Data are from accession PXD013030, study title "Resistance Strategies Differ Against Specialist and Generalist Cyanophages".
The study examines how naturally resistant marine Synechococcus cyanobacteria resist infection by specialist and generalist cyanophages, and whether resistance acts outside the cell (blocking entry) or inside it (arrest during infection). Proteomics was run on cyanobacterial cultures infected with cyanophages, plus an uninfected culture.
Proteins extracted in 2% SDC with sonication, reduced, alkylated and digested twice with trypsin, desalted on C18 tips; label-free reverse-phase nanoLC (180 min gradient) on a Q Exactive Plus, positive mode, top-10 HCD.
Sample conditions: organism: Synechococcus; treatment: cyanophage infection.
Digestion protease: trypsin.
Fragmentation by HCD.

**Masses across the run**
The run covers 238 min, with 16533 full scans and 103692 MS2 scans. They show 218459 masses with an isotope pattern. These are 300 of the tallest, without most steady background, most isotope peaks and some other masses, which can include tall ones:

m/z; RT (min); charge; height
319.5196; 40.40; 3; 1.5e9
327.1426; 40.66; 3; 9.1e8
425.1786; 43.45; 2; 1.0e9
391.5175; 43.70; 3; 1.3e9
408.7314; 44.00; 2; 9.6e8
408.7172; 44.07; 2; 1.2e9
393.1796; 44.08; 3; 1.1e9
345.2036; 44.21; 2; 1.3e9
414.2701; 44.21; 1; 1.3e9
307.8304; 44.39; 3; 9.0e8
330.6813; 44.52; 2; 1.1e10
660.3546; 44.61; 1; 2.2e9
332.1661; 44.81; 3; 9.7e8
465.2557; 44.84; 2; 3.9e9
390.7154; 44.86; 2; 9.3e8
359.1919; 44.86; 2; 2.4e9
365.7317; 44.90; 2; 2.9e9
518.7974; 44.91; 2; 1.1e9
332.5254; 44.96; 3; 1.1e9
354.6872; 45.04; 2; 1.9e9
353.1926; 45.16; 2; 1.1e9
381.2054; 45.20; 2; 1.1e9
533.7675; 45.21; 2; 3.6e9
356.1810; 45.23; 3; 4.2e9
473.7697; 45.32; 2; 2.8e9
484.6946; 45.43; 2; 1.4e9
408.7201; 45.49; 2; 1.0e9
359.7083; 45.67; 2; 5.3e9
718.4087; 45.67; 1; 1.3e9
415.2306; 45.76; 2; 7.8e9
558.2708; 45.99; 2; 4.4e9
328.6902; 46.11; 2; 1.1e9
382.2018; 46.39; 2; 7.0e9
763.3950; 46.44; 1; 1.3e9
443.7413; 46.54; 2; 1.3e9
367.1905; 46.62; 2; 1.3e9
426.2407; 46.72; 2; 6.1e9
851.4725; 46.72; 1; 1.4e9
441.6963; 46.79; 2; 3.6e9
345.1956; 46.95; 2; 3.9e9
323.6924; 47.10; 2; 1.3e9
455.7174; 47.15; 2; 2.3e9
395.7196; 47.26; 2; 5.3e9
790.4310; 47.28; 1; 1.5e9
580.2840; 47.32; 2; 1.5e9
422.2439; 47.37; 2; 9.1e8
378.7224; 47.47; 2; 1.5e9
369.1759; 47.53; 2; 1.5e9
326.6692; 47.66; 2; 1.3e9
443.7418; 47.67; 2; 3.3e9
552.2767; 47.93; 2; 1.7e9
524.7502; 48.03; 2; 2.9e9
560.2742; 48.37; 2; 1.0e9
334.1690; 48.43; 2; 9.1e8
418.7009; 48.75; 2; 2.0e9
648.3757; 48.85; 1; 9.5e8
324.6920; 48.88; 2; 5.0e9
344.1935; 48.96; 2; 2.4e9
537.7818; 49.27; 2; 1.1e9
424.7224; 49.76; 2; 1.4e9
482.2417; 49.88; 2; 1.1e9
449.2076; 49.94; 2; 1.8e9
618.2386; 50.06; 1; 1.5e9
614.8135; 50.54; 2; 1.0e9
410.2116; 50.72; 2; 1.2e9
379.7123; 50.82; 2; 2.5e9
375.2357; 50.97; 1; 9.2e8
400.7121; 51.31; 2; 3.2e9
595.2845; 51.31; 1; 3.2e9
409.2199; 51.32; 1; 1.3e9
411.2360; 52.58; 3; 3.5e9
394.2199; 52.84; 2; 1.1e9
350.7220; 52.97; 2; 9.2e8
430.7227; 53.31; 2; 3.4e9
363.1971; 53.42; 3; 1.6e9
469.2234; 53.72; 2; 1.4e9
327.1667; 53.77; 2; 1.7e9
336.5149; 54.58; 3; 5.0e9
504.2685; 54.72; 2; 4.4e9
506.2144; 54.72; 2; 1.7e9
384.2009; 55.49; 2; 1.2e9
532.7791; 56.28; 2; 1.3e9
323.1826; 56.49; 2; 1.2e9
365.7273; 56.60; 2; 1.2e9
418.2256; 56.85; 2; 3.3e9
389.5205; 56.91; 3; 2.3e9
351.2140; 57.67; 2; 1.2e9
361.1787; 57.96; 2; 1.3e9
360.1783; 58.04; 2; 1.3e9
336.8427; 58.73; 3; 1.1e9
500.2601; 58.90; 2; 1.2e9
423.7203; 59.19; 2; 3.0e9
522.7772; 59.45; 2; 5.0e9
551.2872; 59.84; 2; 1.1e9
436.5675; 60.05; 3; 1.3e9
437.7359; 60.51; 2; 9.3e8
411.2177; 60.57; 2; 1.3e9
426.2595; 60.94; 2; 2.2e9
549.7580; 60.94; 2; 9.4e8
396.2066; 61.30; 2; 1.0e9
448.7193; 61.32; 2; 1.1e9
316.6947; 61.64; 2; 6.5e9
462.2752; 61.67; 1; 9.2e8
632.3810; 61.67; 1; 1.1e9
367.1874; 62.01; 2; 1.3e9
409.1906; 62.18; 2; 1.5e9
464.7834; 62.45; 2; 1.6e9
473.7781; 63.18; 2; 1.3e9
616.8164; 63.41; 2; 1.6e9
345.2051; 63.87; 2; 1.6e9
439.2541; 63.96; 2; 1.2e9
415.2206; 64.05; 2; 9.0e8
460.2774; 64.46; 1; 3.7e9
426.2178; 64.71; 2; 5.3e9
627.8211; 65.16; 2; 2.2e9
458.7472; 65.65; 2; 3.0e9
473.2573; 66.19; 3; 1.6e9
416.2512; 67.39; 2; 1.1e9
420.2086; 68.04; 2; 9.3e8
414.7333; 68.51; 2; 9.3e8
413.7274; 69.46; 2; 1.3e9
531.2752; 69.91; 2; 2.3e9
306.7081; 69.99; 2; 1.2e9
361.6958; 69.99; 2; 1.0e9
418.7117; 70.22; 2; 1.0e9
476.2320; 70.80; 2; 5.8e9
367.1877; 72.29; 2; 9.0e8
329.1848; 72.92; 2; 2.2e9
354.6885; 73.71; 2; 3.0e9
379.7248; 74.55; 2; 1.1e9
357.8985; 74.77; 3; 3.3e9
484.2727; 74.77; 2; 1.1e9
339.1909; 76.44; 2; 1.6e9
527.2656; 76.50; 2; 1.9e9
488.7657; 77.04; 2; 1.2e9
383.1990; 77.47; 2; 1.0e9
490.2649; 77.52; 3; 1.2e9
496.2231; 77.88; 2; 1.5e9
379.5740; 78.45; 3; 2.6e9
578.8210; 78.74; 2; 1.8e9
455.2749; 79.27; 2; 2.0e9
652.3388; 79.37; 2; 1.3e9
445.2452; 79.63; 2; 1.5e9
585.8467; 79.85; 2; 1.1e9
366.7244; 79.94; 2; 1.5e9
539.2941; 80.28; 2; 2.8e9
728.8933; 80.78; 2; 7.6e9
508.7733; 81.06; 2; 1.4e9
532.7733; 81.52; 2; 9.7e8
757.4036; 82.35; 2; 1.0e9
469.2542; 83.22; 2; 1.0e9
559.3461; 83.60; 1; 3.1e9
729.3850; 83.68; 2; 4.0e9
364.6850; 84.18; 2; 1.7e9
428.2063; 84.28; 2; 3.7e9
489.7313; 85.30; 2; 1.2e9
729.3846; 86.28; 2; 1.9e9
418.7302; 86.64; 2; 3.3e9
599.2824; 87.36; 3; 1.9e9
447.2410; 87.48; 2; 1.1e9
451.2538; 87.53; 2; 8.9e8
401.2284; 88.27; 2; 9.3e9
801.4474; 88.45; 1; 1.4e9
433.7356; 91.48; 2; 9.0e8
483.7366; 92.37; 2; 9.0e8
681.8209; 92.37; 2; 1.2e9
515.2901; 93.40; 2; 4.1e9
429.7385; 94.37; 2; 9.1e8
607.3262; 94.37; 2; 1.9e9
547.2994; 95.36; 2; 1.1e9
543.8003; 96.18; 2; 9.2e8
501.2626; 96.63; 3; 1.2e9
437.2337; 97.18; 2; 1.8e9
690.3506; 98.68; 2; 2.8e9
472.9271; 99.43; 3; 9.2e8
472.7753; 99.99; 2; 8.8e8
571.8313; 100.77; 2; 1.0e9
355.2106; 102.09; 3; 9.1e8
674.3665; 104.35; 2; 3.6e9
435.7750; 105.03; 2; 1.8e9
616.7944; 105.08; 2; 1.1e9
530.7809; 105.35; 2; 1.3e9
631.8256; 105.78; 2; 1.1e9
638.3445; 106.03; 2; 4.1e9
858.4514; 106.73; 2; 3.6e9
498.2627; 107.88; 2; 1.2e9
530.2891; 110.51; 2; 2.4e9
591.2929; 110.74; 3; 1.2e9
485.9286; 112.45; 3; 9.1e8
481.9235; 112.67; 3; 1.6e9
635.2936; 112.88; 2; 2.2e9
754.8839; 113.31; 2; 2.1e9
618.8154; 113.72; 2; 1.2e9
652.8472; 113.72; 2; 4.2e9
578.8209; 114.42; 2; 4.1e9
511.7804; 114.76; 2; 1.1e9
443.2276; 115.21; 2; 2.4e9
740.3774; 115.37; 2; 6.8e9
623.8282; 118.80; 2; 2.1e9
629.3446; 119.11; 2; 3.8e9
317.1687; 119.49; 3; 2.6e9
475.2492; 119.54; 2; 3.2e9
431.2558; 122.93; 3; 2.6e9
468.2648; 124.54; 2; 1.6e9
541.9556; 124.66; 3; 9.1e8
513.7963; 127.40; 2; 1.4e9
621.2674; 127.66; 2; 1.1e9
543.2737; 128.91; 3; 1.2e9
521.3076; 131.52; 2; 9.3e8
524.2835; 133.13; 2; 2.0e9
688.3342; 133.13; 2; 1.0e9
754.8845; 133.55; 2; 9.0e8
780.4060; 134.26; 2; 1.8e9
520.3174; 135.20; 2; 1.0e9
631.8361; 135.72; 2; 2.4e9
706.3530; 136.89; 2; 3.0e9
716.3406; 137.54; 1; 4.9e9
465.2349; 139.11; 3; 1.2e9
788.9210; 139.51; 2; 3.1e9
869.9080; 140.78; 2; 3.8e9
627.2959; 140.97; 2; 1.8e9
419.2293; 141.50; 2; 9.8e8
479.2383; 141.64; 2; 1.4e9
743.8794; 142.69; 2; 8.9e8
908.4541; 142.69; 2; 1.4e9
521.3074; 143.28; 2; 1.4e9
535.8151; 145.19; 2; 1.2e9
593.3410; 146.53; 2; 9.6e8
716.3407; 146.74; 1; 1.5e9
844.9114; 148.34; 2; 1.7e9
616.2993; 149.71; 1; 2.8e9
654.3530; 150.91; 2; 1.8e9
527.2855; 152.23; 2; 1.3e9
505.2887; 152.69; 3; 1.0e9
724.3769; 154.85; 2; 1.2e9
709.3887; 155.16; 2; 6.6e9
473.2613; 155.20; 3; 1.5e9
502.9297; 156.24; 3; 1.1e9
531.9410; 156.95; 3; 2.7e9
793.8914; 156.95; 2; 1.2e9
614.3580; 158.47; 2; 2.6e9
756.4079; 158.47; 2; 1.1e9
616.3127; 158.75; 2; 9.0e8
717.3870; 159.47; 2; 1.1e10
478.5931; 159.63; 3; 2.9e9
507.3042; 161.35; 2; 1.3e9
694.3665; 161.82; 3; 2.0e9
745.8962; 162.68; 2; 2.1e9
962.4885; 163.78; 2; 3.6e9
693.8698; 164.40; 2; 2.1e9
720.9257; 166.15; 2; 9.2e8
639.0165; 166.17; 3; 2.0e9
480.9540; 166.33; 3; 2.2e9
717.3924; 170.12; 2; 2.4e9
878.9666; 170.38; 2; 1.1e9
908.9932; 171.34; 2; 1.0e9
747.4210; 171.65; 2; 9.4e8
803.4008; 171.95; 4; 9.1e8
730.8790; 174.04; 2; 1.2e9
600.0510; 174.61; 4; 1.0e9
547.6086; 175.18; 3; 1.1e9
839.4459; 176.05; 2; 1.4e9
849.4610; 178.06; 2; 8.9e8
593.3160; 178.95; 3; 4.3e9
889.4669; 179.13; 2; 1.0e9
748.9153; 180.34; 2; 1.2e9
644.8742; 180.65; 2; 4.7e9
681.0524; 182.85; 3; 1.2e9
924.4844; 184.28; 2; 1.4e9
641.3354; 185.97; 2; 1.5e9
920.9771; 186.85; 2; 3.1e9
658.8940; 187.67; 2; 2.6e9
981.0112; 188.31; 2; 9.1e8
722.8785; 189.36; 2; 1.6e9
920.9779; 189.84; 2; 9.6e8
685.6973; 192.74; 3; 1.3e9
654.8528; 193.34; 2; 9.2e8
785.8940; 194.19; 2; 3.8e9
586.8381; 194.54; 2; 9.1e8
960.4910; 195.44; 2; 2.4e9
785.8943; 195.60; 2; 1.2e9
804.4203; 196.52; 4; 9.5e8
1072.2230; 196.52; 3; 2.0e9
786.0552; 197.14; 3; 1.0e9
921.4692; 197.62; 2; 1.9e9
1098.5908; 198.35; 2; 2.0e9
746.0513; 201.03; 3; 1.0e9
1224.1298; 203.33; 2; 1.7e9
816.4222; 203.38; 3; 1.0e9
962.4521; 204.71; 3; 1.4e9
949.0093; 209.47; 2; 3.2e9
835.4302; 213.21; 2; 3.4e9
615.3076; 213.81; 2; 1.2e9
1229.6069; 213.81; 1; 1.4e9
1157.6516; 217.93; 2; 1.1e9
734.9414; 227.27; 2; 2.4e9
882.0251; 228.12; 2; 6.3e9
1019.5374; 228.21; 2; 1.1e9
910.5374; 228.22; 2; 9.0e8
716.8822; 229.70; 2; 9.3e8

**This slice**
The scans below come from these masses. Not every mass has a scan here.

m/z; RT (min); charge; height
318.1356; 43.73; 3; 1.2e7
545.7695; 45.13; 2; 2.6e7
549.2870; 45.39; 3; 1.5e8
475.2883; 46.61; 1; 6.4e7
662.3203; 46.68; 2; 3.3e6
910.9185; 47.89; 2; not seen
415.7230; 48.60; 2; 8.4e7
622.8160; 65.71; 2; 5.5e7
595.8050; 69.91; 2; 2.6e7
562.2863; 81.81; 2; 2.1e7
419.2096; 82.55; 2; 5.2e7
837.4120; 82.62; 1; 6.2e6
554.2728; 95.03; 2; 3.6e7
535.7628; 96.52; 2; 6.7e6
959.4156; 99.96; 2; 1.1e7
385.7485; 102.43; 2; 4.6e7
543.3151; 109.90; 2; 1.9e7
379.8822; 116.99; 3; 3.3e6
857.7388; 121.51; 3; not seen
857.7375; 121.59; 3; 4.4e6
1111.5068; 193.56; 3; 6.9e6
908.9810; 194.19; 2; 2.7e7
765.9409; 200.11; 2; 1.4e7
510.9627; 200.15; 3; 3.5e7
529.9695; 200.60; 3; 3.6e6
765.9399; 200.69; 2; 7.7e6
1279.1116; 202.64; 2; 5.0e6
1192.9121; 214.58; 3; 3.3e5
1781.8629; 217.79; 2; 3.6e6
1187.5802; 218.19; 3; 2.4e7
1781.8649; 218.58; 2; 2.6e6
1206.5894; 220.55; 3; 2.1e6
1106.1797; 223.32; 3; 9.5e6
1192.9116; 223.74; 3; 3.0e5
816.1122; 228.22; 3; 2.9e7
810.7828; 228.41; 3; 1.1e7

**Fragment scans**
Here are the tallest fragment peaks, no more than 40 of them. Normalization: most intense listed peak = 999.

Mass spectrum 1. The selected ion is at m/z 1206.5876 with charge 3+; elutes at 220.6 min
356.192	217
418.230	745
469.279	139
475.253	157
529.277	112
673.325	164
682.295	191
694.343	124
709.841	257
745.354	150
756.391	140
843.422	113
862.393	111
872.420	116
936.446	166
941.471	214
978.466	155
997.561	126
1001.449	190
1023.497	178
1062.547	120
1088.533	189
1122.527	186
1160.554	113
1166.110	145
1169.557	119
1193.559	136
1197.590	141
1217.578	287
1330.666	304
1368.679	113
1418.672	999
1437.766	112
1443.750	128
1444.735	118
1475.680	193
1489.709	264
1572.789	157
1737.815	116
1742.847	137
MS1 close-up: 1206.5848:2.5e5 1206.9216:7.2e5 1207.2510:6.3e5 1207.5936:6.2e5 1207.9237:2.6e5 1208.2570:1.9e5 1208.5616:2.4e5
Suggested sequence: [Carbamidomethyl]-IGQITADGQFEILESTDGPVAPQAWNQFEPSSK (leaning, 70%)
Matched peaks: 418.23 y4, 694.34 y6, 936.45 y8, 1122.53 y9, 1193.56 y10, 1418.67 y12, 709.84 y12++, 1489.71 y13, 745.35 y13++, 843.42 y15++, 1742.85 y16, 1023.50 y19++, 356.19 b3, 469.28 b4, 756.39 b7, 941.47 b9, 1088.53 b10, 1217.58 b11, 1330.67 b12, 1443.75 b13, 1572.79 b14

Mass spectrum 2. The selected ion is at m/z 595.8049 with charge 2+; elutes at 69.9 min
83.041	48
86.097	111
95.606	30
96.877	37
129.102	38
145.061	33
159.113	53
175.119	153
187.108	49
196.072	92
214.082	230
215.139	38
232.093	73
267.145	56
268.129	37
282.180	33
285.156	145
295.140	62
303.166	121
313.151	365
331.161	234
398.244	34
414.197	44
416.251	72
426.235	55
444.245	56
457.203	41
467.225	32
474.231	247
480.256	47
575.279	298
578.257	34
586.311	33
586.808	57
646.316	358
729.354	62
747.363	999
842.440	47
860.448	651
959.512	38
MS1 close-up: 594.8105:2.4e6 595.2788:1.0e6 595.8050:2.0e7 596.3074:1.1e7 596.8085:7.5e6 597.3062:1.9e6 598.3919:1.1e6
Suggested sequence: GSSVITATPSDR (confident, 99%)
Matched peaks: 175.12 y1, 474.23 y4, 575.28 y5, 646.32 y6, 747.36 y7, 860.45 y8, 959.51 y9, 480.26 y9++, 145.06 b2, 232.09 b3, 331.16 b4, 444.25 b5, 457.20 y4-NH3, 729.35 y7-H2O, 842.44 y8-H2O, 214.08 b3-H2O, 313.15 b4-H2O, 426.24 b5-H2O, 303.17 a4, 416.25 a5, 159.11 internal SV-CO, 187.11 internal SV, 215.14 internal IT, 86.10 immonium L/I

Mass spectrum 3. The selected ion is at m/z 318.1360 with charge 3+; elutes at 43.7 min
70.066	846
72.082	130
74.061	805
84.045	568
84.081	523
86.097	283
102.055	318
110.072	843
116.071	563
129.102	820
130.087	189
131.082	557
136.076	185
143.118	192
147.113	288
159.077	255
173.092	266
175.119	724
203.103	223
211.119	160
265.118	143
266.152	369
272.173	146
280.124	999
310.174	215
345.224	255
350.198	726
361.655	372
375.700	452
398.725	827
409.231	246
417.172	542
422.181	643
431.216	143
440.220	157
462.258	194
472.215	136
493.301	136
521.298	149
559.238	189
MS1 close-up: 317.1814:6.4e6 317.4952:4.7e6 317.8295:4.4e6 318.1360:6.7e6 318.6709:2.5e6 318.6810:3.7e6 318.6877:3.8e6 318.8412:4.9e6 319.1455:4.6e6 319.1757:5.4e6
Suggested sequence: TEYHC[Carbamidomethyl]SR (confident, 99%)
Matched peaks: 175.12 y1, 422.18 y3, 559.24 y4, 280.12 y4++, 361.66 y5++, 417.17 y6-H2O++, 74.06 a1, 203.10 a2, 84.05 immonium E-H2O, 102.06 immonium E, 110.07 immonium H, 136.08 immonium Y

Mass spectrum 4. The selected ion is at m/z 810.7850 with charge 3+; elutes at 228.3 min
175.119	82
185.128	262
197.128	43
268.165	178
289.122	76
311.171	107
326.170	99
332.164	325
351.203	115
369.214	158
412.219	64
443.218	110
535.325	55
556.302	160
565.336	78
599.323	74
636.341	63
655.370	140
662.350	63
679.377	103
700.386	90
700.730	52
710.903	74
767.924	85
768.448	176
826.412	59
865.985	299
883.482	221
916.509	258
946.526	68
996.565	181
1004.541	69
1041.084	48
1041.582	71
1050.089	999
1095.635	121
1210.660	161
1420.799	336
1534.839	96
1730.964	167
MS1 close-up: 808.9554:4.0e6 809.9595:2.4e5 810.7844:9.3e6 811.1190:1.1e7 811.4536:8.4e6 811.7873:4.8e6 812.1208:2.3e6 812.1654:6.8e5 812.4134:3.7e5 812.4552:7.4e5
Suggested sequence: ALM[Oxidation]PGITPVNPLDVLDIVLMHR (confident, 99%)
Matched peaks: 175.12 y1, 443.22 y3, 556.30 y4, 655.37 y5, 768.45 y6, 883.48 y7, 996.57 y8, 1095.64 y9, 1210.66 y10, 1420.80 y12, 710.90 y12++, 1534.84 y13, 767.92 y13++, 1730.96 y15, 865.99 y15++, 916.51 y16++, 1050.09 y19++, 185.13 b2, 332.16 b3, 599.32 b6, 1041.08 y19-H2O++, 1041.58 y19-NH3++, 268.17 b3-CH4SO, 535.33 b6-CH4SO, 197.13 internal PV, 311.17 internal PVN, 326.17 internal PLD, 369.21 internal PGIT, 412.22 internal TPVN, 565.34 internal PGITPV

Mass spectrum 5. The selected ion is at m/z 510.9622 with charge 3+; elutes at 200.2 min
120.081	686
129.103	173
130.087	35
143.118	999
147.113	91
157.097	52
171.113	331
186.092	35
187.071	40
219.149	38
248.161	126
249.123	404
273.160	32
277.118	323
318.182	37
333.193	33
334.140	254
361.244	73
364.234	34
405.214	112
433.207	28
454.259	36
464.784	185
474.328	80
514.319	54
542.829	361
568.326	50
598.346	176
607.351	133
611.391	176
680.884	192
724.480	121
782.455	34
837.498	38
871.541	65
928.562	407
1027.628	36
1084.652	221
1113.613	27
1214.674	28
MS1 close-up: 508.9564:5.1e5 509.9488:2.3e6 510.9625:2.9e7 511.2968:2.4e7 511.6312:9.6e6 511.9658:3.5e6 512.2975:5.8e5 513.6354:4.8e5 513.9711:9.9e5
Suggested sequence: AVFEGVGFIHLLTK (confident, 99%)
Matched peaks: 147.11 y1, 248.16 y2, 361.24 y3, 474.33 y4, 611.39 y5, 871.54 y7, 928.56 y8, 464.78 y8++, 1027.63 y9, 514.32 y9++, 1084.65 y10, 542.83 y10++, 607.35 y11++, 680.88 y12++, 454.26 y12+++, 171.11 b2, 318.18 b3, 129.10 y1-H2O, 130.09 y1-NH3, 598.35 y11-H2O++, 143.12 a2, 157.10 internal GV, 187.07 internal EG, 249.12 internal FE-CO, 277.12 internal FE, 334.14 internal FEG, 364.23 internal IHL, 433.21 internal VFEG, 120.08 immonium F

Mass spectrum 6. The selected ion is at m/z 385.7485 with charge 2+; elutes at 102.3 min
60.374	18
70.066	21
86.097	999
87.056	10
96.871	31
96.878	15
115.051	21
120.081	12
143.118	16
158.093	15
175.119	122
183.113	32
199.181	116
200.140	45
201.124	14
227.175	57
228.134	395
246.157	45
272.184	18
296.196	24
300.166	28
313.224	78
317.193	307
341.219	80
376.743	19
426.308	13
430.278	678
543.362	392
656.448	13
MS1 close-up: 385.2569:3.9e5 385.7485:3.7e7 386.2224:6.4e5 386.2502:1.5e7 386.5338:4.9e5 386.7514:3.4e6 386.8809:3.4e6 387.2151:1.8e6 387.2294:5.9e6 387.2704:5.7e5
Suggested sequence: GGLLIAAR (confident, 99%)
Matched peaks: 175.12 y1, 246.16 y2, 317.19 y3, 430.28 y4, 543.36 y5, 272.18 y5++, 656.45 y6, 115.05 b2, 228.13 b3, 341.22 b4, 158.09 y1-NH3, 300.17 y3-NH3, 87.06 a2, 200.14 a3, 313.22 a4, 376.74 precursor-H2O++, 199.18 internal LL-CO, 227.18 internal LL, 86.10 immonium L/I

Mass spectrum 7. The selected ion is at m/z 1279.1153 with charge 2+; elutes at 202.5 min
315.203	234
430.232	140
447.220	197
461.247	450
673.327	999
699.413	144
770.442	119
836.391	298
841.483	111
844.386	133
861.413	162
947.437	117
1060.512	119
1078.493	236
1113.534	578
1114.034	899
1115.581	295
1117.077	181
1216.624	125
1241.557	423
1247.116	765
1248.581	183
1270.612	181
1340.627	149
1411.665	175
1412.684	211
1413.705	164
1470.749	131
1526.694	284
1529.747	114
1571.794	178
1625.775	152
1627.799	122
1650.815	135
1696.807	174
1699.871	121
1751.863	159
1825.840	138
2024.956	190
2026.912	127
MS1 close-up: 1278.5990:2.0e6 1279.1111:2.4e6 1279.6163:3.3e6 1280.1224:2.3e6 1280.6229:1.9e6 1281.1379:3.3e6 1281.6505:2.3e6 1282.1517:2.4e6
Suggested sequence: ISEGYNAATGDYVDM[Oxidation]LAAGIVDPAK (fairly confident, 90%)
Matched peaks: 315.20 y3, 430.23 y4, 699.41 y7, 770.44 y8, 841.48 y9, 1216.62 y12, 1650.82 y16, 1751.86 y17, 1247.12 precursor-CH4SO++, 1270.61 precursor-NH3++

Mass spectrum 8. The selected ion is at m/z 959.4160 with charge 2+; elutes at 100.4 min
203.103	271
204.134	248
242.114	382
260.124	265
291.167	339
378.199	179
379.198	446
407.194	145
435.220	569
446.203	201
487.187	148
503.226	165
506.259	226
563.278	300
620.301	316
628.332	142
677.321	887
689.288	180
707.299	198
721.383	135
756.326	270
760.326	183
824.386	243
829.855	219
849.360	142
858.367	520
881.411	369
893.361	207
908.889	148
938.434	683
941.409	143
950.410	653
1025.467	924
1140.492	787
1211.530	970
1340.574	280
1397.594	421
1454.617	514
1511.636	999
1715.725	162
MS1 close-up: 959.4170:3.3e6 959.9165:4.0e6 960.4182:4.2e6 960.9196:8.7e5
Suggested sequence: TTGFGGGEADSGGFGGGAGSSGK (confident, 99%)
Matched peaks: 204.13 y2, 291.17 y3, 378.20 y4, 435.22 y5, 506.26 y6, 563.28 y7, 620.30 y8, 677.32 y9, 824.39 y10, 881.41 y11, 938.43 y12, 1025.47 y13, 1140.49 y14, 1211.53 y15, 1340.57 y16, 1397.59 y17, 1454.62 y18, 1511.64 y19, 756.33 y19++, 829.86 y20++, 1715.73 y21, 858.37 y21++, 908.89 y22++, 203.10 b2, 260.12 b3, 407.19 b4, 707.30 b8, 893.36 b10, 849.36 y21-H2O++, 242.11 b3-H2O, 446.20 b5-H2O, 503.23 b6-H2O, 689.29 b8-H2O, 760.33 b9-H2O, 379.20 a4, 950.41 precursor-H2O++

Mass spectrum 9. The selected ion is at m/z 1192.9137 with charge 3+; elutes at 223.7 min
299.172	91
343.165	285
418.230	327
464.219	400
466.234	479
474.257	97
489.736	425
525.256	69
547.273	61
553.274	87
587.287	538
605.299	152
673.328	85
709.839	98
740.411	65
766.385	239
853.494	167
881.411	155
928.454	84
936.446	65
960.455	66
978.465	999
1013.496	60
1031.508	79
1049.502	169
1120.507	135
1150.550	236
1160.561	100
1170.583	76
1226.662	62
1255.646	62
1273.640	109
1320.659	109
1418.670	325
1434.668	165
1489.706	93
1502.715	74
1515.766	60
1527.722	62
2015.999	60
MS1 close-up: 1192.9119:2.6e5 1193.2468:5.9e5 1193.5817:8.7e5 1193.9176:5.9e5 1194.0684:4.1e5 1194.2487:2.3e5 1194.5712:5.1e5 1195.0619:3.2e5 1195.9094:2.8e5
Suggested sequence: unassigned

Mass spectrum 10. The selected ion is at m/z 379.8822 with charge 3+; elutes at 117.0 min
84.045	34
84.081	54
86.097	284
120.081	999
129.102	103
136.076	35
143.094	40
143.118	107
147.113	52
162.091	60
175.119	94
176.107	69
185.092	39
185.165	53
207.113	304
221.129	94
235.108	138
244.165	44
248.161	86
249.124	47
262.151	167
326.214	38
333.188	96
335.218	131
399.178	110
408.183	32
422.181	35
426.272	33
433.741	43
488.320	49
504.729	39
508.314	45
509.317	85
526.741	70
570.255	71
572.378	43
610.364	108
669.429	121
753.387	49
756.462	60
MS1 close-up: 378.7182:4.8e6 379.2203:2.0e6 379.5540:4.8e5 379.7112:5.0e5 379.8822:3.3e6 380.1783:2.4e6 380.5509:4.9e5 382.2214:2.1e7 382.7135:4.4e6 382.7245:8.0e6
Suggested sequence: FSFSPSLKPK (confident, 99%)
Matched peaks: 147.11 y1, 244.17 y2, 572.38 y5, 669.43 y6, 335.22 y6++, 756.46 y7, 235.11 b2, 129.10 y1-H2O, 326.21 y6-H2O++, 207.11 a2, 185.09 internal SP, 426.27 internal PSLK, 84.08 immonium K-NH3, 86.10 immonium L/I, 120.08 immonium F

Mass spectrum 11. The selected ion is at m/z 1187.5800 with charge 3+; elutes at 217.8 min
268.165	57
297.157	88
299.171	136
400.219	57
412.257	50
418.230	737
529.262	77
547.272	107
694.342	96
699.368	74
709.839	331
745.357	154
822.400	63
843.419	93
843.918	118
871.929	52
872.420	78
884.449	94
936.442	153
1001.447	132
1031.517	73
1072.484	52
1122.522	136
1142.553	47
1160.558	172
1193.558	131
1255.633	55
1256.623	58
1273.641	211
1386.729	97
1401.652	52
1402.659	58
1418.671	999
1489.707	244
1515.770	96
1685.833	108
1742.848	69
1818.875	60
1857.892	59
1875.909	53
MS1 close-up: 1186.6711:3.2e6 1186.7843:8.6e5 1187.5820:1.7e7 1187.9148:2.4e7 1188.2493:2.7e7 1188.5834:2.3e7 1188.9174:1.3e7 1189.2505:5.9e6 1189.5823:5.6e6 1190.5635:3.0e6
Suggested sequence: IGQITADGQFEILESTDGPVAPQAWNQFEPSSK (confident, 99%)
Matched peaks: 418.23 y4, 547.27 y5, 694.34 y6, 822.40 y7, 936.44 y8, 1122.52 y9, 1193.56 y10, 1418.67 y12, 709.84 y12++, 1489.71 y13, 745.36 y13++, 1685.83 y15, 843.42 y15++, 1742.85 y16, 871.93 y16++, 1857.89 y17, 299.17 b3, 412.26 b4, 699.37 b7, 884.45 b9, 1031.52 b10, 1160.56 b11, 1273.64 b12, 1386.73 b13, 1515.77 b14, 1818.88 b17, 1875.91 b18, 400.22 y4-H2O, 529.26 y5-H2O, 1401.65 y12-NH3, 1142.55 b11-H2O, 1255.63 b12-H2O, 1256.62 b12-NH3, 268.17 internal PVA, 297.16 internal APQ, 843.92 y15++ 13C, 1402.66 y12-NH3 13C

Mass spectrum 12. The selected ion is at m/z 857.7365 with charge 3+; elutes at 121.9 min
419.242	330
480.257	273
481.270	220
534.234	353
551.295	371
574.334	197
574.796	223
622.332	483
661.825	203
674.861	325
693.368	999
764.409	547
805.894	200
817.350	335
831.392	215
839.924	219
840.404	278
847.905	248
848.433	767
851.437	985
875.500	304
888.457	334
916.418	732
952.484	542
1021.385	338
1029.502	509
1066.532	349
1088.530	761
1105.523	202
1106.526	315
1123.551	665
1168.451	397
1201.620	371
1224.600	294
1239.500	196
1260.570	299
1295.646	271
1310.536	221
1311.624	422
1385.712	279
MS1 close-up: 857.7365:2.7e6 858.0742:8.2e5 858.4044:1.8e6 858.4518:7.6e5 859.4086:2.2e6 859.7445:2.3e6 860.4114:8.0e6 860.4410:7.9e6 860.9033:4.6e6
Suggested sequence: AKEAGC[Carbamidomethyl]EAVIC[Carbamidomethyl]ASTGNTSAAAAAYAR (confident, 99%)
Matched peaks: 480.26 y4, 551.30 y5, 622.33 y6, 693.37 y7, 764.41 y8, 851.44 y9, 952.48 y10, 1066.53 y11, 1123.55 y12, 1224.60 y13, 1311.62 y14, 817.35 b8, 916.42 b9, 1029.50 b10, 1260.57 b12, 1106.53 y12-NH3

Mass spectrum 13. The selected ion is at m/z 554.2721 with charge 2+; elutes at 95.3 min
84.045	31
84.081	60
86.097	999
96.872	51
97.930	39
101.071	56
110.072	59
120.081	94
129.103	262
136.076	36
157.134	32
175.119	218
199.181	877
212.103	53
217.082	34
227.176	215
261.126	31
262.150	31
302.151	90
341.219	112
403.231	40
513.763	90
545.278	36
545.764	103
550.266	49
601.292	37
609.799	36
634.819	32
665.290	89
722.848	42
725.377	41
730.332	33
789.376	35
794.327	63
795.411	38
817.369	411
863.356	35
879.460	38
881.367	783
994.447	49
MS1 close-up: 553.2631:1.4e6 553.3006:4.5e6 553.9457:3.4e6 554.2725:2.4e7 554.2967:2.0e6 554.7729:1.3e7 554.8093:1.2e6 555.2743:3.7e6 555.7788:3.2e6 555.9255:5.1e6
Suggested sequence: LISEDM[Oxidation]LDR (confident, 99%)
Matched peaks: 175.12 y1, 403.23 y3, 550.27 y4, 665.29 y5, 794.33 y6, 881.37 y7, 994.45 y8, 227.18 b2, 601.29 y5-CH4SO, 730.33 y6-CH4SO, 817.37 y7-CH4SO, 863.36 y7-H2O, 199.18 a2, 545.76 precursor-NH3++, 217.08 internal SE, 261.13 internal M[Oxidation]L, 84.05 immonium E-H2O, 86.10 immonium L/I

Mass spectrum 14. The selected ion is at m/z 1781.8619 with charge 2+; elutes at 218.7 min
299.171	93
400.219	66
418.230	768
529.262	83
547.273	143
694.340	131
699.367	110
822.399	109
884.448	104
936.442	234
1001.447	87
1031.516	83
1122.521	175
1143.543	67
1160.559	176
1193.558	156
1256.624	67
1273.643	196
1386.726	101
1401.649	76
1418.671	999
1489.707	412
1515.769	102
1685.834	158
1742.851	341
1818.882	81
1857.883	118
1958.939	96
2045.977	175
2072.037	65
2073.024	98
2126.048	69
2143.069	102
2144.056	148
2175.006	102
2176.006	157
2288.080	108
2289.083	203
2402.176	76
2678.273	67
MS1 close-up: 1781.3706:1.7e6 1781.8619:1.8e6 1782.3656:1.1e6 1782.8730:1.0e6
Suggested sequence: IGQITADGQFEILESTDGPVAPQAWNQFEPSSK picked at isotope +2 (confident, 99%)
Matched peaks: 418.23 y4, 547.27 y5, 694.34 y6, 822.40 y7, 936.44 y8, 1122.52 y9, 1193.56 y10, 1418.67 y12, 1489.71 y13, 1685.83 y15, 1742.85 y16, 1857.88 y17, 1958.94 y18, 2175.01 y20, 2288.08 y21, 299.17 b3, 699.37 b7, 884.45 b9, 1031.52 b10, 1160.56 b11, 1273.64 b12, 1386.73 b13, 1515.77 b14, 1818.88 b17, 2143.07 b21, 400.22 y4-H2O, 529.26 y5-H2O, 1401.65 y12-NH3, 1256.62 b12-NH3, 2144.06 b21 13C, 2176.01 y20 13C, 2289.08 y21 13C

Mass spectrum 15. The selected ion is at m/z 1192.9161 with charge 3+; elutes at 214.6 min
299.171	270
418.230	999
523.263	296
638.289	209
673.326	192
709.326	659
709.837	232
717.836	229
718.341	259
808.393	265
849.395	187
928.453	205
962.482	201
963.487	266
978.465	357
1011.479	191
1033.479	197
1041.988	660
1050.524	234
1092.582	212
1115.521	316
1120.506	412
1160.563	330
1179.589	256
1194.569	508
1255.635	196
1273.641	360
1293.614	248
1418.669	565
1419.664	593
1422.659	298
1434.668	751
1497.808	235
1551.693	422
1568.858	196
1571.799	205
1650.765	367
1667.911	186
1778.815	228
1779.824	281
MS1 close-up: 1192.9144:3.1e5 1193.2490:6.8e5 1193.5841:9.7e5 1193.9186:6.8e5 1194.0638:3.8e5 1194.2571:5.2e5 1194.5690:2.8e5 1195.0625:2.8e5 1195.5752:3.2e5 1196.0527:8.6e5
Suggested sequence: IGQITADGQFEILESTDGPVAPQAW[Oxidation]NQFEPSSK (doubtful, 25%)
Matched peaks: 418.23 y4, 1434.67 y12, 717.84 y12++, 299.17 b3, 1160.56 b11, 1273.64 b12, 1120.51 y9-H2O, 709.33 y12-NH3++, 1255.64 b12-H2O, 718.34 y12++ 13C

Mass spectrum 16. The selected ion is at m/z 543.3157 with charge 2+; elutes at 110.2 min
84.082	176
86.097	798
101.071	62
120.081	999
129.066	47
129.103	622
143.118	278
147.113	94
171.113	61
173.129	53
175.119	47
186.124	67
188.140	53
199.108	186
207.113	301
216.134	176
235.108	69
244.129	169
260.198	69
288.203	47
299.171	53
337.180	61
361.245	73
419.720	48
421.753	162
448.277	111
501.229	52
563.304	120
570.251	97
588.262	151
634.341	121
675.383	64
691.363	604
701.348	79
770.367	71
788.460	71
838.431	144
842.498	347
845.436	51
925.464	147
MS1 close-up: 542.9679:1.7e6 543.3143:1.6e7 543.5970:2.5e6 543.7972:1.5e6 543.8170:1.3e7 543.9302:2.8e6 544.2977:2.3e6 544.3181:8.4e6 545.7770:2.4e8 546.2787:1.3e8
Suggested sequence: [Carbamidomethyl]-VSPEGVVTLK (tentative, 40%)
Matched peaks: 147.11 y1, 260.20 y2, 361.25 y3, 842.50 y8, 421.75 y8++, 244.13 b2, 129.10 a1, 216.13 a2, 84.08 immonium K-NH3, 86.10 immonium L/I

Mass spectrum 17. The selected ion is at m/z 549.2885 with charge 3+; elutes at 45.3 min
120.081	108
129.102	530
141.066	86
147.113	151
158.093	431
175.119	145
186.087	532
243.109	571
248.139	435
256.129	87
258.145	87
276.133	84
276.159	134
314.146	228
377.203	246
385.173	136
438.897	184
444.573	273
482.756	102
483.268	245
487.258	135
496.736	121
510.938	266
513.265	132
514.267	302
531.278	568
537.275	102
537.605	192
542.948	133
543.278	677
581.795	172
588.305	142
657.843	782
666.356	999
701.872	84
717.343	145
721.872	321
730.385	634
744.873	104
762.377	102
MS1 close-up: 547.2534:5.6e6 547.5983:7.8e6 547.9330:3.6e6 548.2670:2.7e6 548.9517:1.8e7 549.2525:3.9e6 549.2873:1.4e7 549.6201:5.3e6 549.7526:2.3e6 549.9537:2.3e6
Suggested sequence: NAGAPGGRPGGNRPGGPR picked at isotope +1 (fairly confident, 90%)
Matched peaks: 175.12 y1, 483.27 y5, 482.76 y10++, 666.36 y14++, 701.87 y15++, 730.39 y16++, 487.26 y16+++, 510.94 y17+++, 186.09 b2, 243.11 b3, 314.15 b4, 581.80 b13++, 657.84 y14-NH3++, 721.87 y16-NH3++, 158.09 a2, 542.95 precursor-H2O+++, 543.28 precursor-NH3+++

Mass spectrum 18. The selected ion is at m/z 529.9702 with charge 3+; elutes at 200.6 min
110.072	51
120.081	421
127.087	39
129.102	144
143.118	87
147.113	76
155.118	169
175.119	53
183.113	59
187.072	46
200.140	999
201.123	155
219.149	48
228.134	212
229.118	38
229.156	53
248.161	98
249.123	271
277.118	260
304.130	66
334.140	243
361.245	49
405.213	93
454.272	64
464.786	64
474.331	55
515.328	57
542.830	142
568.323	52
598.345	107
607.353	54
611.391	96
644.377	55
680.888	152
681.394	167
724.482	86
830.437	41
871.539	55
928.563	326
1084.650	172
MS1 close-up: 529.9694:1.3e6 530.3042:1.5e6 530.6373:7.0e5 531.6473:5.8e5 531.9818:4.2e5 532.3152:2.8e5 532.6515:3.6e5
Relative to scan 5, this peptide measures about 57.02 Da heavier. Shared peaks include scan 5's y5, y7, y8, y8++, y10, y10++, y11++ and y12++. Moved by the same mass: that scan's b2 to 228.13.
Suggested sequence: [Carbamidomethyl]-AVFEGVGFIHLLTK (tentative, 60%)
Matched peaks: 147.11 y1, 248.16 y2, 361.25 y3, 474.33 y4, 611.39 y5, 871.54 y7, 928.56 y8, 464.79 y8++, 1084.65 y10, 542.83 y10++, 607.35 y11++, 680.89 y12++, 228.13 b2, 129.10 y1-H2O, 229.16 y4-NH3++, 598.35 y11-H2O++, 200.14 a2, 187.07 internal EG, 249.12 internal FE-CO, 277.12 internal FE, 334.14 internal FEG, 110.07 immonium H, 120.08 immonium F, 681.39 y12++ 13C

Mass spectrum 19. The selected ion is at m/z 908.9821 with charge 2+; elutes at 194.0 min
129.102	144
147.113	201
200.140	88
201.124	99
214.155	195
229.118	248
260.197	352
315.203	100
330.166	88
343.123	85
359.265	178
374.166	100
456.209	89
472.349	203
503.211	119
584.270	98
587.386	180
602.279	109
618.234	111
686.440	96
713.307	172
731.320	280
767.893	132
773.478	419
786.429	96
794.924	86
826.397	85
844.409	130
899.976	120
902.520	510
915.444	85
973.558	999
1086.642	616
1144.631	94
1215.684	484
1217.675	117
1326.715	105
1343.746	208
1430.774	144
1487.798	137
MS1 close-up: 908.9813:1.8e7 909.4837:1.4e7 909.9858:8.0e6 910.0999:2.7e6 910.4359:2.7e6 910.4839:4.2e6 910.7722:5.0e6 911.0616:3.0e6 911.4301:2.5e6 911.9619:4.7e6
Suggested sequence: IDTGSQELAESVDLVIK (confident, 99%)
Matched peaks: 147.11 y1, 260.20 y2, 359.27 y3, 472.35 y4, 686.44 y6, 773.48 y7, 902.52 y8, 973.56 y9, 1086.64 y10, 1215.68 y11, 1343.75 y12, 1430.77 y13, 1487.80 y14, 794.92 y15++, 229.12 b2, 330.17 b3, 602.28 b6, 731.32 b7, 844.41 b8, 915.44 b9, 129.10 y1-H2O, 1326.72 y12-NH3, 456.21 b5-H2O, 584.27 b6-H2O, 713.31 b7-H2O, 826.40 b8-H2O, 201.12 a2, 899.98 precursor-H2O++, 374.17 internal TGSQ

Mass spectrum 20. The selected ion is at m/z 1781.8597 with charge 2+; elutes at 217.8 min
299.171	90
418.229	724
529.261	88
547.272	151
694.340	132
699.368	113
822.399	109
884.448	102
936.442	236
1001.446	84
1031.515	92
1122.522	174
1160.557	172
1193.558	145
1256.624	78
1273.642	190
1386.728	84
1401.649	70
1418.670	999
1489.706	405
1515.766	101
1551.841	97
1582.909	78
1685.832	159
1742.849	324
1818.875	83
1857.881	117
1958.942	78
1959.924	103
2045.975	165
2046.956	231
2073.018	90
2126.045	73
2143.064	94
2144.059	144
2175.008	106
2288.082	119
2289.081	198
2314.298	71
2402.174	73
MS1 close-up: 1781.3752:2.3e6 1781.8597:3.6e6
Suggested sequence: IGQITADGQFEILESTDGPVAPQAWNQFEPSSK picked at isotope +2 (confident, 99%)
Matched peaks: 418.23 y4, 547.27 y5, 694.34 y6, 822.40 y7, 936.44 y8, 1122.52 y9, 1193.56 y10, 1418.67 y12, 1489.71 y13, 1685.83 y15, 1742.85 y16, 1857.88 y17, 2175.01 y20, 2288.08 y21, 299.17 b3, 699.37 b7, 884.45 b9, 1031.52 b10, 1160.56 b11, 1273.64 b12, 1386.73 b13, 1515.77 b14, 1818.88 b17, 2143.06 b21, 529.26 y5-H2O, 1401.65 y12-NH3, 1256.62 b12-NH3, 2126.05 b21-NH3, 2144.06 b21 13C, 2289.08 y21 13C

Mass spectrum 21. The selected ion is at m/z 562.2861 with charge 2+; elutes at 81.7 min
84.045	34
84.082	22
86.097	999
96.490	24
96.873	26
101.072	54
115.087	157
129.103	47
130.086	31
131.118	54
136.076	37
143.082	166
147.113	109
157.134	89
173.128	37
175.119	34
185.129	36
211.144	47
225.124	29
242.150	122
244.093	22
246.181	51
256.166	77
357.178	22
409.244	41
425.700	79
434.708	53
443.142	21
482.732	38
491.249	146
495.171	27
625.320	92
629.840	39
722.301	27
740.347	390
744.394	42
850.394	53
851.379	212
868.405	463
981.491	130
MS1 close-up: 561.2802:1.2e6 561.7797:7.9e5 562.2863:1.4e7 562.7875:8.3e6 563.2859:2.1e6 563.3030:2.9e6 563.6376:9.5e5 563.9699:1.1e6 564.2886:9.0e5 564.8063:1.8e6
Suggested sequence: AAIQDSEYVK (confident, 99%)
Matched peaks: 147.11 y1, 246.18 y2, 409.24 y3, 625.32 y5, 740.35 y6, 868.41 y7, 434.71 y7++, 981.49 y8, 491.25 y8++, 143.08 b2, 256.17 b3, 129.10 y1-H2O, 130.09 y1-NH3, 850.39 y7-H2O, 851.38 y7-NH3, 425.70 y7-H2O++, 482.73 y8-NH3++, 115.09 a2, 157.13 internal AI-CO, 185.13 internal AI, 242.15 internal IQ, 244.09 internal QD, 357.18 internal IQD, 495.17 internal DSEY, 84.05 immonium E-H2O, 84.08 immonium K-NH3, 86.10 immonium L/I, 101.07 immonium Q, 136.08 immonium Y

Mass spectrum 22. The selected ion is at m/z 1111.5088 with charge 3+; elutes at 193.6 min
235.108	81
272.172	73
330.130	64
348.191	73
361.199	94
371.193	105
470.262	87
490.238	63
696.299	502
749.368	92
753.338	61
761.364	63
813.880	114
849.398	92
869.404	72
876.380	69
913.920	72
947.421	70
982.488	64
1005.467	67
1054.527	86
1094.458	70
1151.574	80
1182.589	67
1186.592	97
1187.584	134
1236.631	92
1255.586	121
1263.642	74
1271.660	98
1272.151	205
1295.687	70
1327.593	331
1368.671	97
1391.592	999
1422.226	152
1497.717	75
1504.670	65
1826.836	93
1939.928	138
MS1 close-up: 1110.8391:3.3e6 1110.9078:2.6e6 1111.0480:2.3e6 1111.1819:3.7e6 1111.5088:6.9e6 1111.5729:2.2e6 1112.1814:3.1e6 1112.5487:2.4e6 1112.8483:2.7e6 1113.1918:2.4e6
Suggested sequence: AYIYKN[Deamidated]DLGTDIEEAEIPAEM[Oxidation]ADEAAEWR picked at isotope +2 (fairly confident, 90%)
Matched peaks: 361.20 y2, 490.24 y3, 761.36 y6, 876.38 y7, 947.42 y8, 1094.46 y9, 1391.59 y12, 696.30 y12++, 1504.67 y13, 235.11 b2, 348.19 b3, 869.40 b7, 982.49 b8, 1255.59 b11, 1368.67 b12, 1497.72 b13, 813.88 b14++, 849.40 b15++, 1826.84 b16, 913.92 b16++, 1939.93 b17, 1327.59 y12-CH4SO, 330.13 internal EEA

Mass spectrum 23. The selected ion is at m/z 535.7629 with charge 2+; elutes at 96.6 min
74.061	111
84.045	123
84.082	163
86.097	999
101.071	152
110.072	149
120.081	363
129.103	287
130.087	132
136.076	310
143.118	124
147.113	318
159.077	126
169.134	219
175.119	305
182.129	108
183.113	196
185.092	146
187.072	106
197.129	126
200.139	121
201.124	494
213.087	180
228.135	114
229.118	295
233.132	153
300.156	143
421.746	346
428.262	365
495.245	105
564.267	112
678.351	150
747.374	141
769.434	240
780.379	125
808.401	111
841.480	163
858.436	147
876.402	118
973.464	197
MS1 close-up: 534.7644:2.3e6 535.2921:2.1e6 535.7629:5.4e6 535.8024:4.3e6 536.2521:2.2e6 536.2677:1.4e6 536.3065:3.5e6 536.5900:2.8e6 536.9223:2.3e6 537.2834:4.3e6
Suggested sequence: PDNTFYSVK (leaning, 65%)
Matched peaks: 147.11 y1, 858.44 y7, 973.46 y8, 213.09 b2, 129.10 y1-H2O, 130.09 y1-NH3, 185.09 a2, 74.06 immonium T, 84.08 immonium K-NH3, 120.08 immonium F, 136.08 immonium Y

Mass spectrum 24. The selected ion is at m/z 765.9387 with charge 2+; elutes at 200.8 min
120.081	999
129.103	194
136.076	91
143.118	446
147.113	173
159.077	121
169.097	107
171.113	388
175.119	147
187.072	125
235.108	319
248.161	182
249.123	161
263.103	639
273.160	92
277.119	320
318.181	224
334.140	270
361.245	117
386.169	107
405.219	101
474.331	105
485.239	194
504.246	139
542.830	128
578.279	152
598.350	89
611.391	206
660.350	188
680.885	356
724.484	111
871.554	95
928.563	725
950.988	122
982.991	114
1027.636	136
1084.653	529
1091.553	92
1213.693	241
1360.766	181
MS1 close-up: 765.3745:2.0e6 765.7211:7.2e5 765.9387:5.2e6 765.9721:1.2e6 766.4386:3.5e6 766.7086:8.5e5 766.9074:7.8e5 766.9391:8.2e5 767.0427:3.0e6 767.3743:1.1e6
The same neutral mass as scan 5, at another charge. Recurring here: scan 5's y3, y4, y5, y8, y9, y10, y10++ and y12++.
Suggested sequence: AVFEGVGFIHLLTK (confident, 99%)
Matched peaks: 147.11 y1, 248.16 y2, 361.25 y3, 474.33 y4, 611.39 y5, 928.56 y8, 1027.64 y9, 1084.65 y10, 542.83 y10++, 1213.69 y11, 1360.77 y12, 680.89 y12++, 171.11 b2, 318.18 b3, 504.25 b5, 129.10 y1-H2O, 598.35 y11-H2O++, 143.12 a2, 159.08 internal EG-CO, 187.07 internal EG, 249.12 internal FE-CO, 277.12 internal FE, 334.14 internal FEG, 120.08 immonium F

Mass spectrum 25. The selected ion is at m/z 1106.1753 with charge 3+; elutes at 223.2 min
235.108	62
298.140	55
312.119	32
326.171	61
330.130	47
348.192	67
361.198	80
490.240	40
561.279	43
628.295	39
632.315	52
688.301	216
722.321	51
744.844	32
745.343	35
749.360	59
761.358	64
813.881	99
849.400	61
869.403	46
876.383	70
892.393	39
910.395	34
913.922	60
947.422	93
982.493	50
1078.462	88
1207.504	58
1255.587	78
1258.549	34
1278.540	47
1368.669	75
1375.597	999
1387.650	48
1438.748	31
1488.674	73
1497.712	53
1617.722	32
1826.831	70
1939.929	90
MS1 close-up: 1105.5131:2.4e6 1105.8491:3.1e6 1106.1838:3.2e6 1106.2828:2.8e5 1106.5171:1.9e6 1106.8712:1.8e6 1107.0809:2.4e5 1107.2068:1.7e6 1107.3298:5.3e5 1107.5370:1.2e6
Suggested sequence: AYIYKN[Deamidated]DLGTDIEEAEIPAEMADEAAEWR picked at isotope +2 (fairly confident, 90%)
Matched peaks: 361.20 y2, 490.24 y3, 561.28 y4, 632.32 y5, 761.36 y6, 876.38 y7, 947.42 y8, 1078.46 y9, 1207.50 y10, 1278.54 y11, 1375.60 y12, 688.30 y12++, 1488.67 y13, 744.84 y13++, 1617.72 y14, 235.11 b2, 348.19 b3, 869.40 b7, 982.49 b8, 1255.59 b11, 628.30 b11++, 1368.67 b12, 1497.71 b13, 749.36 b13++, 813.88 b14++, 849.40 b15++, 1826.83 b16, 913.92 b16++, 1939.93 b17, 298.14 internal PAE, 312.12 internal EEA-H2O, 330.13 internal EEA, 745.34 y13++ 13C

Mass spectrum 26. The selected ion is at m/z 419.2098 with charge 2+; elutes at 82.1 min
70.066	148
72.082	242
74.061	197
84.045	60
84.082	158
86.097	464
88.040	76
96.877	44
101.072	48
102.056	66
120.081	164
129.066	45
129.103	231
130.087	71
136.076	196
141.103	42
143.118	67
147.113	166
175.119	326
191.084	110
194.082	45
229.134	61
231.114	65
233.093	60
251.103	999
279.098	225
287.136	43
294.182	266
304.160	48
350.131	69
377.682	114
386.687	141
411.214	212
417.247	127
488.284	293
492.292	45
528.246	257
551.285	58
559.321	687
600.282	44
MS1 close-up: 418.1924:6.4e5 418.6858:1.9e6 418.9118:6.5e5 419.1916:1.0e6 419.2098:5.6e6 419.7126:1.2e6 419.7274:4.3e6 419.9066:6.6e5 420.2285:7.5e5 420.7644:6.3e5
Suggested sequence: DYAALER (confident, 99%)
Matched peaks: 175.12 y1, 304.16 y2, 417.25 y3, 488.28 y4, 559.32 y5, 279.10 b2, 350.13 b3, 287.14 y2-NH3, 88.04 a1, 251.10 a2, 84.05 immonium E-H2O, 86.10 immonium L/I, 102.06 immonium E, 136.08 immonium Y

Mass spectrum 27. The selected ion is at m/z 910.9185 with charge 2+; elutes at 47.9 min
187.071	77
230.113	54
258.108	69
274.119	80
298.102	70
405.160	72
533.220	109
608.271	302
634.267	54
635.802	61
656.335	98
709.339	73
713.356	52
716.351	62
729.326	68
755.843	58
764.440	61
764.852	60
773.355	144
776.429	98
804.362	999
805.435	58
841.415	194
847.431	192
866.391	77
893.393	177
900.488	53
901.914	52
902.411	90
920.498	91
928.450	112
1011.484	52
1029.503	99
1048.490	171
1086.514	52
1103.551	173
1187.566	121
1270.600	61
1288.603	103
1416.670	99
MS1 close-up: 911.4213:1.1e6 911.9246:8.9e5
Suggested sequence: VGAK[Carbamidomethyl]NEGQSTGTTQEGEA (tentative, 45%); alternatively [Carbamidomethyl]-VGAKNEGQSTGTTQEGEA (doubtful, 15%); alternatively VGAKNE[Carbamidomethyl]GQSTGTTQEGEA (doubtful, 10%)
Matched peaks (first sequence): 405.16 y4, 533.22 y5, 634.27 y6, 893.39 y9, 656.34 b6, 713.36 b7, 841.42 b8, 928.45 b9, 1029.50 b10, 1086.51 b11, 1187.57 b12, 1288.60 b13, 1416.67 b14, 773.36 b15++, 866.39 b17++, 258.11 y3-H2O, 1011.48 b10-H2O, 1270.60 b13-H2O, 635.80 b13-H2O++, 764.85 b15-NH3++, 901.91 precursor-H2O++, 902.41 precursor-NH3++, 187.07 internal EG, 230.11 internal TQ

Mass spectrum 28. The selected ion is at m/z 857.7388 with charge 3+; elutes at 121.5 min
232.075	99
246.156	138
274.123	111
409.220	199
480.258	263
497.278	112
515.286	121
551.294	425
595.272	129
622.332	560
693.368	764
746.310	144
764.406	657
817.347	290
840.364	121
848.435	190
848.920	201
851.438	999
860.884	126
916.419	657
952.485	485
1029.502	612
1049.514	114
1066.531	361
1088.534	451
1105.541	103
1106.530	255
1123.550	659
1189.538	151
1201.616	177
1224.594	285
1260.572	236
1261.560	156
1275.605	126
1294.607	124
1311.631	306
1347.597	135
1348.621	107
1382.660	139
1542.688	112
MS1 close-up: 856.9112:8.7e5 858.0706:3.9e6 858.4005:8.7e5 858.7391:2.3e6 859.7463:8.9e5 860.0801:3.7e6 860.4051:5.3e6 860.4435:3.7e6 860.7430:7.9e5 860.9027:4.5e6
Same precursor as scan 12 and at about the same time. Shared peaks include scan 12's y7, y8, y9, y10, y11, y12, y13 and y14.
Suggested sequence: AKEAGC[Carbamidomethyl]EAVIC[Carbamidomethyl]ASTGNTSAAAAAYAR (confident, 99%)
Matched peaks: 246.16 y2, 409.22 y3, 480.26 y4, 551.29 y5, 622.33 y6, 693.37 y7, 764.41 y8, 851.44 y9, 952.49 y10, 1066.53 y11, 1123.55 y12, 1224.59 y13, 1311.63 y14, 1382.66 y15, 1542.69 y16, 746.31 b7, 817.35 b8, 916.42 b9, 1029.50 b10, 1189.54 b11, 595.27 b11++, 1260.57 b12, 1347.60 b13, 860.88 b17++, 1105.54 y12-H2O, 1106.53 y12-NH3, 1294.61 y14-NH3, 232.08 internal C[Carbamidomethyl]A, 274.12 internal IC[Carbamidomethyl]

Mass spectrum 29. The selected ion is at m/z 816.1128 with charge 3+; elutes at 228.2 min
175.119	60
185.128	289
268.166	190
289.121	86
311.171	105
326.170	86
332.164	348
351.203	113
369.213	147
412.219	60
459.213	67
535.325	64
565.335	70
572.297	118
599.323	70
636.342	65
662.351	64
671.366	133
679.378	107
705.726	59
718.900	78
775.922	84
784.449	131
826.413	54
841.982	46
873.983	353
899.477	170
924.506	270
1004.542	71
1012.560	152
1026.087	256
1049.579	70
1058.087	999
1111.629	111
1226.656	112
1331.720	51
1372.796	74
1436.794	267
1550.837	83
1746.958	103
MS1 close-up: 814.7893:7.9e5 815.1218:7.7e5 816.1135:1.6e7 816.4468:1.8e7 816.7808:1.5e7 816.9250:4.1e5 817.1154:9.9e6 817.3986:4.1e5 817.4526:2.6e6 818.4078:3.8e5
Against scan 4, this peptide measures about 15.98 Da heavier. Shared peaks include scan 4's b2, b3, b6 and y1. Shifted by that mass: that scan's y3 to 459.21, y4 to 572.30, y5 to 671.37, y6 to 784.45, y7 to 899.48.
Suggested sequence: ALM[Oxidation]PGITPVNPLDVLDIVLM[Oxidation]HR (confident, 99%)
Matched peaks: 175.12 y1, 459.21 y3, 572.30 y4, 671.37 y5, 784.45 y6, 899.48 y7, 1012.56 y8, 1111.63 y9, 1226.66 y10, 1436.79 y12, 718.90 y12++, 1550.84 y13, 775.92 y13++, 1746.96 y15, 873.98 y15++, 924.51 y16++, 1058.09 y19++, 705.73 y19+++, 185.13 b2, 332.16 b3, 599.32 b6, 1372.80 y12-CH4SO, 841.98 y15-CH4SO++, 1026.09 y19-CH4SO++, 1049.58 y19-NH3++, 268.17 b3-CH4SO, 535.33 b6-CH4SO, 311.17 internal PVN, 326.17 internal PLD, 369.21 internal PGIT, 412.22 internal TPVN, 565.34 internal PGITPV

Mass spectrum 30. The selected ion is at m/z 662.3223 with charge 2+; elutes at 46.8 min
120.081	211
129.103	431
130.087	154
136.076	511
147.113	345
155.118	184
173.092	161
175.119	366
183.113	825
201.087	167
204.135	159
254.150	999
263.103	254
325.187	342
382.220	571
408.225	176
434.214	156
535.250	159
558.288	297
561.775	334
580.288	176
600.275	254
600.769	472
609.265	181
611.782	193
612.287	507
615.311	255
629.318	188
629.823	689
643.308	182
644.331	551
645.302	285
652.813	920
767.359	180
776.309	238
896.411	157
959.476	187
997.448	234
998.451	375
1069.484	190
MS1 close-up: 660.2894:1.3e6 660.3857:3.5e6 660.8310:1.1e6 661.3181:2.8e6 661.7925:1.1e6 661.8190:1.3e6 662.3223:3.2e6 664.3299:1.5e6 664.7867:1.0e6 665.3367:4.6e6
Suggested sequence: unidentified

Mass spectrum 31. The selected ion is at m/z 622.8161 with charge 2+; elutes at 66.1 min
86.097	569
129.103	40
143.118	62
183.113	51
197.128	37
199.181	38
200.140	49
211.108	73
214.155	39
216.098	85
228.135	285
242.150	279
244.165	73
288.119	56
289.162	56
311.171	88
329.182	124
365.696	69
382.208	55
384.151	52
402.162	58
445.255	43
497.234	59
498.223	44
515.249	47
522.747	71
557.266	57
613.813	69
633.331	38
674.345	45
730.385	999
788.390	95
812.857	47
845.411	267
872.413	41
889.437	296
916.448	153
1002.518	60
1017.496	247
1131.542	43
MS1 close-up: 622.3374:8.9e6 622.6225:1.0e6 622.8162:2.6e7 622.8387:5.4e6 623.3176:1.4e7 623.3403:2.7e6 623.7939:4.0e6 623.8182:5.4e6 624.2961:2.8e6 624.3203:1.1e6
Suggested sequence: INTADPSTGVGGR (confident, 99%)
Matched peaks: 289.16 y3, 445.26 y5, 633.33 y7, 730.39 y8, 365.70 y8++, 845.41 y9, 916.45 y10, 1017.50 y11, 1131.54 y12, 228.14 b2, 329.18 b3, 515.25 b5, 557.27 y12-H2O++, 211.11 b2-NH3, 311.17 b3-H2O, 382.21 b4-H2O, 497.23 b5-H2O, 498.22 b5-NH3, 200.14 a2, 613.81 precursor-H2O++, 216.10 internal NT, 288.12 internal TAD, 402.16 internal NTAD, 86.10 immonium L/I

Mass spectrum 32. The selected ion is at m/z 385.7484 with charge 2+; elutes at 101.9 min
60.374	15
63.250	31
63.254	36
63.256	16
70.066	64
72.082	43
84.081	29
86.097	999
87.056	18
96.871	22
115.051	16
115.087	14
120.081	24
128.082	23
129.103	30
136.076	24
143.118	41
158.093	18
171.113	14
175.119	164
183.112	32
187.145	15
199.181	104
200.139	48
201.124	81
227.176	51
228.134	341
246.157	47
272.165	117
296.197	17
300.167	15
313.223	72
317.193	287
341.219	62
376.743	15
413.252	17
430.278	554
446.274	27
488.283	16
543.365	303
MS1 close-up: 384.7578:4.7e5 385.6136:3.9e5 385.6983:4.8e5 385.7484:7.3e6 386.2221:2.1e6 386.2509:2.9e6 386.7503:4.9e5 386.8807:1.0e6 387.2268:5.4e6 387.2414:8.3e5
The same precursor as scan 6 and at about the same time. The peaks in common include that scan's b2, b3, b4, y1, y2, y3, y4 and y5.
Suggested sequence: GGLLIAAR (confident, 99%)
Matched peaks: 175.12 y1, 246.16 y2, 317.19 y3, 430.28 y4, 543.37 y5, 115.05 b2, 228.13 b3, 341.22 b4, 158.09 y1-NH3, 300.17 y3-NH3, 413.25 y4-NH3, 87.06 a2, 200.14 a3, 313.22 a4, 376.74 precursor-H2O++, 143.12 internal GL-CO, 171.11 internal GL, 199.18 internal LL-CO, 227.18 internal LL, 86.10 immonium L/I

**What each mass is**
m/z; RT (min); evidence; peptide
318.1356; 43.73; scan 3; TEYHC[Carbamidomethyl]SR
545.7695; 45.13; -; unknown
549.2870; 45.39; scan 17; NAGAPGGRPGGNRPGGPR picked at isotope +1
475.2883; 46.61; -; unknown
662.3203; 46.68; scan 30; unknown
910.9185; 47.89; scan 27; VGAK[Carbamidomethyl]NEGQSTGTTQEGEA (only a guess)
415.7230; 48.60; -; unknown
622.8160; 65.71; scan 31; INTADPSTGVGGR
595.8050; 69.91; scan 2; GSSVITATPSDR
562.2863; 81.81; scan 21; AAIQDSEYVK
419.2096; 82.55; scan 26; DYAALER
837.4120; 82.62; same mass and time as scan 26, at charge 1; DYAALER
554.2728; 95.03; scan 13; LISEDM[Oxidation]LDR
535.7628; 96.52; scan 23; PDNTFYSVK (uncertain)
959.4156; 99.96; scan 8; TTGFGGGEADSGGFGGGAGSSGK
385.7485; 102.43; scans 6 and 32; GGLLIAAR
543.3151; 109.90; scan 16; [Carbamidomethyl]-VSPEGVVTLK (only a guess)
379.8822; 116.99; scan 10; FSFSPSLKPK
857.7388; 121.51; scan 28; AKEAGC[Carbamidomethyl]EAVIC[Carbamidomethyl]ASTGNTSAAAAAYAR
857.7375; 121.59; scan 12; AKEAGC[Carbamidomethyl]EAVIC[Carbamidomethyl]ASTGNTSAAAAAYAR
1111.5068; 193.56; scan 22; AYIYKN[Deamidated]DLGTDIEEAEIPAEM[Oxidation]ADEAAEWR picked at isotope +2
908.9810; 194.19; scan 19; IDTGSQELAESVDLVIK
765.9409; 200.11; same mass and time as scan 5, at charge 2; AVFEGVGFIHLLTK
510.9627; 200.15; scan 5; AVFEGVGFIHLLTK
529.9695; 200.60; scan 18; [Carbamidomethyl]-AVFEGVGFIHLLTK (uncertain)
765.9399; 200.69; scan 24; AVFEGVGFIHLLTK
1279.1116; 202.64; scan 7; ISEGYNAATGDYVDM[Oxidation]LAAGIVDPAK
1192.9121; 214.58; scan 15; IGQITADGQFEILESTDGPVAPQAW[Oxidation]NQFEPSSK (only a guess)
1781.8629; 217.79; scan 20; IGQITADGQFEILESTDGPVAPQAWNQFEPSSK picked at isotope +2
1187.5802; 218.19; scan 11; IGQITADGQFEILESTDGPVAPQAWNQFEPSSK
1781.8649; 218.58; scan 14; IGQITADGQFEILESTDGPVAPQAWNQFEPSSK picked at isotope +2
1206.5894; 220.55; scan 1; [Carbamidomethyl]-IGQITADGQFEILESTDGPVAPQAWNQFEPSSK (uncertain)
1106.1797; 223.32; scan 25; AYIYKN[Deamidated]DLGTDIEEAEIPAEMADEAAEWR picked at isotope +2
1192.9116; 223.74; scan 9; unknown
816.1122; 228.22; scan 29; ALM[Oxidation]PGITPVNPLDVLDIVLM[Oxidation]HR
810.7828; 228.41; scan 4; ALM[Oxidation]PGITPVNPLDVLDIVLMHR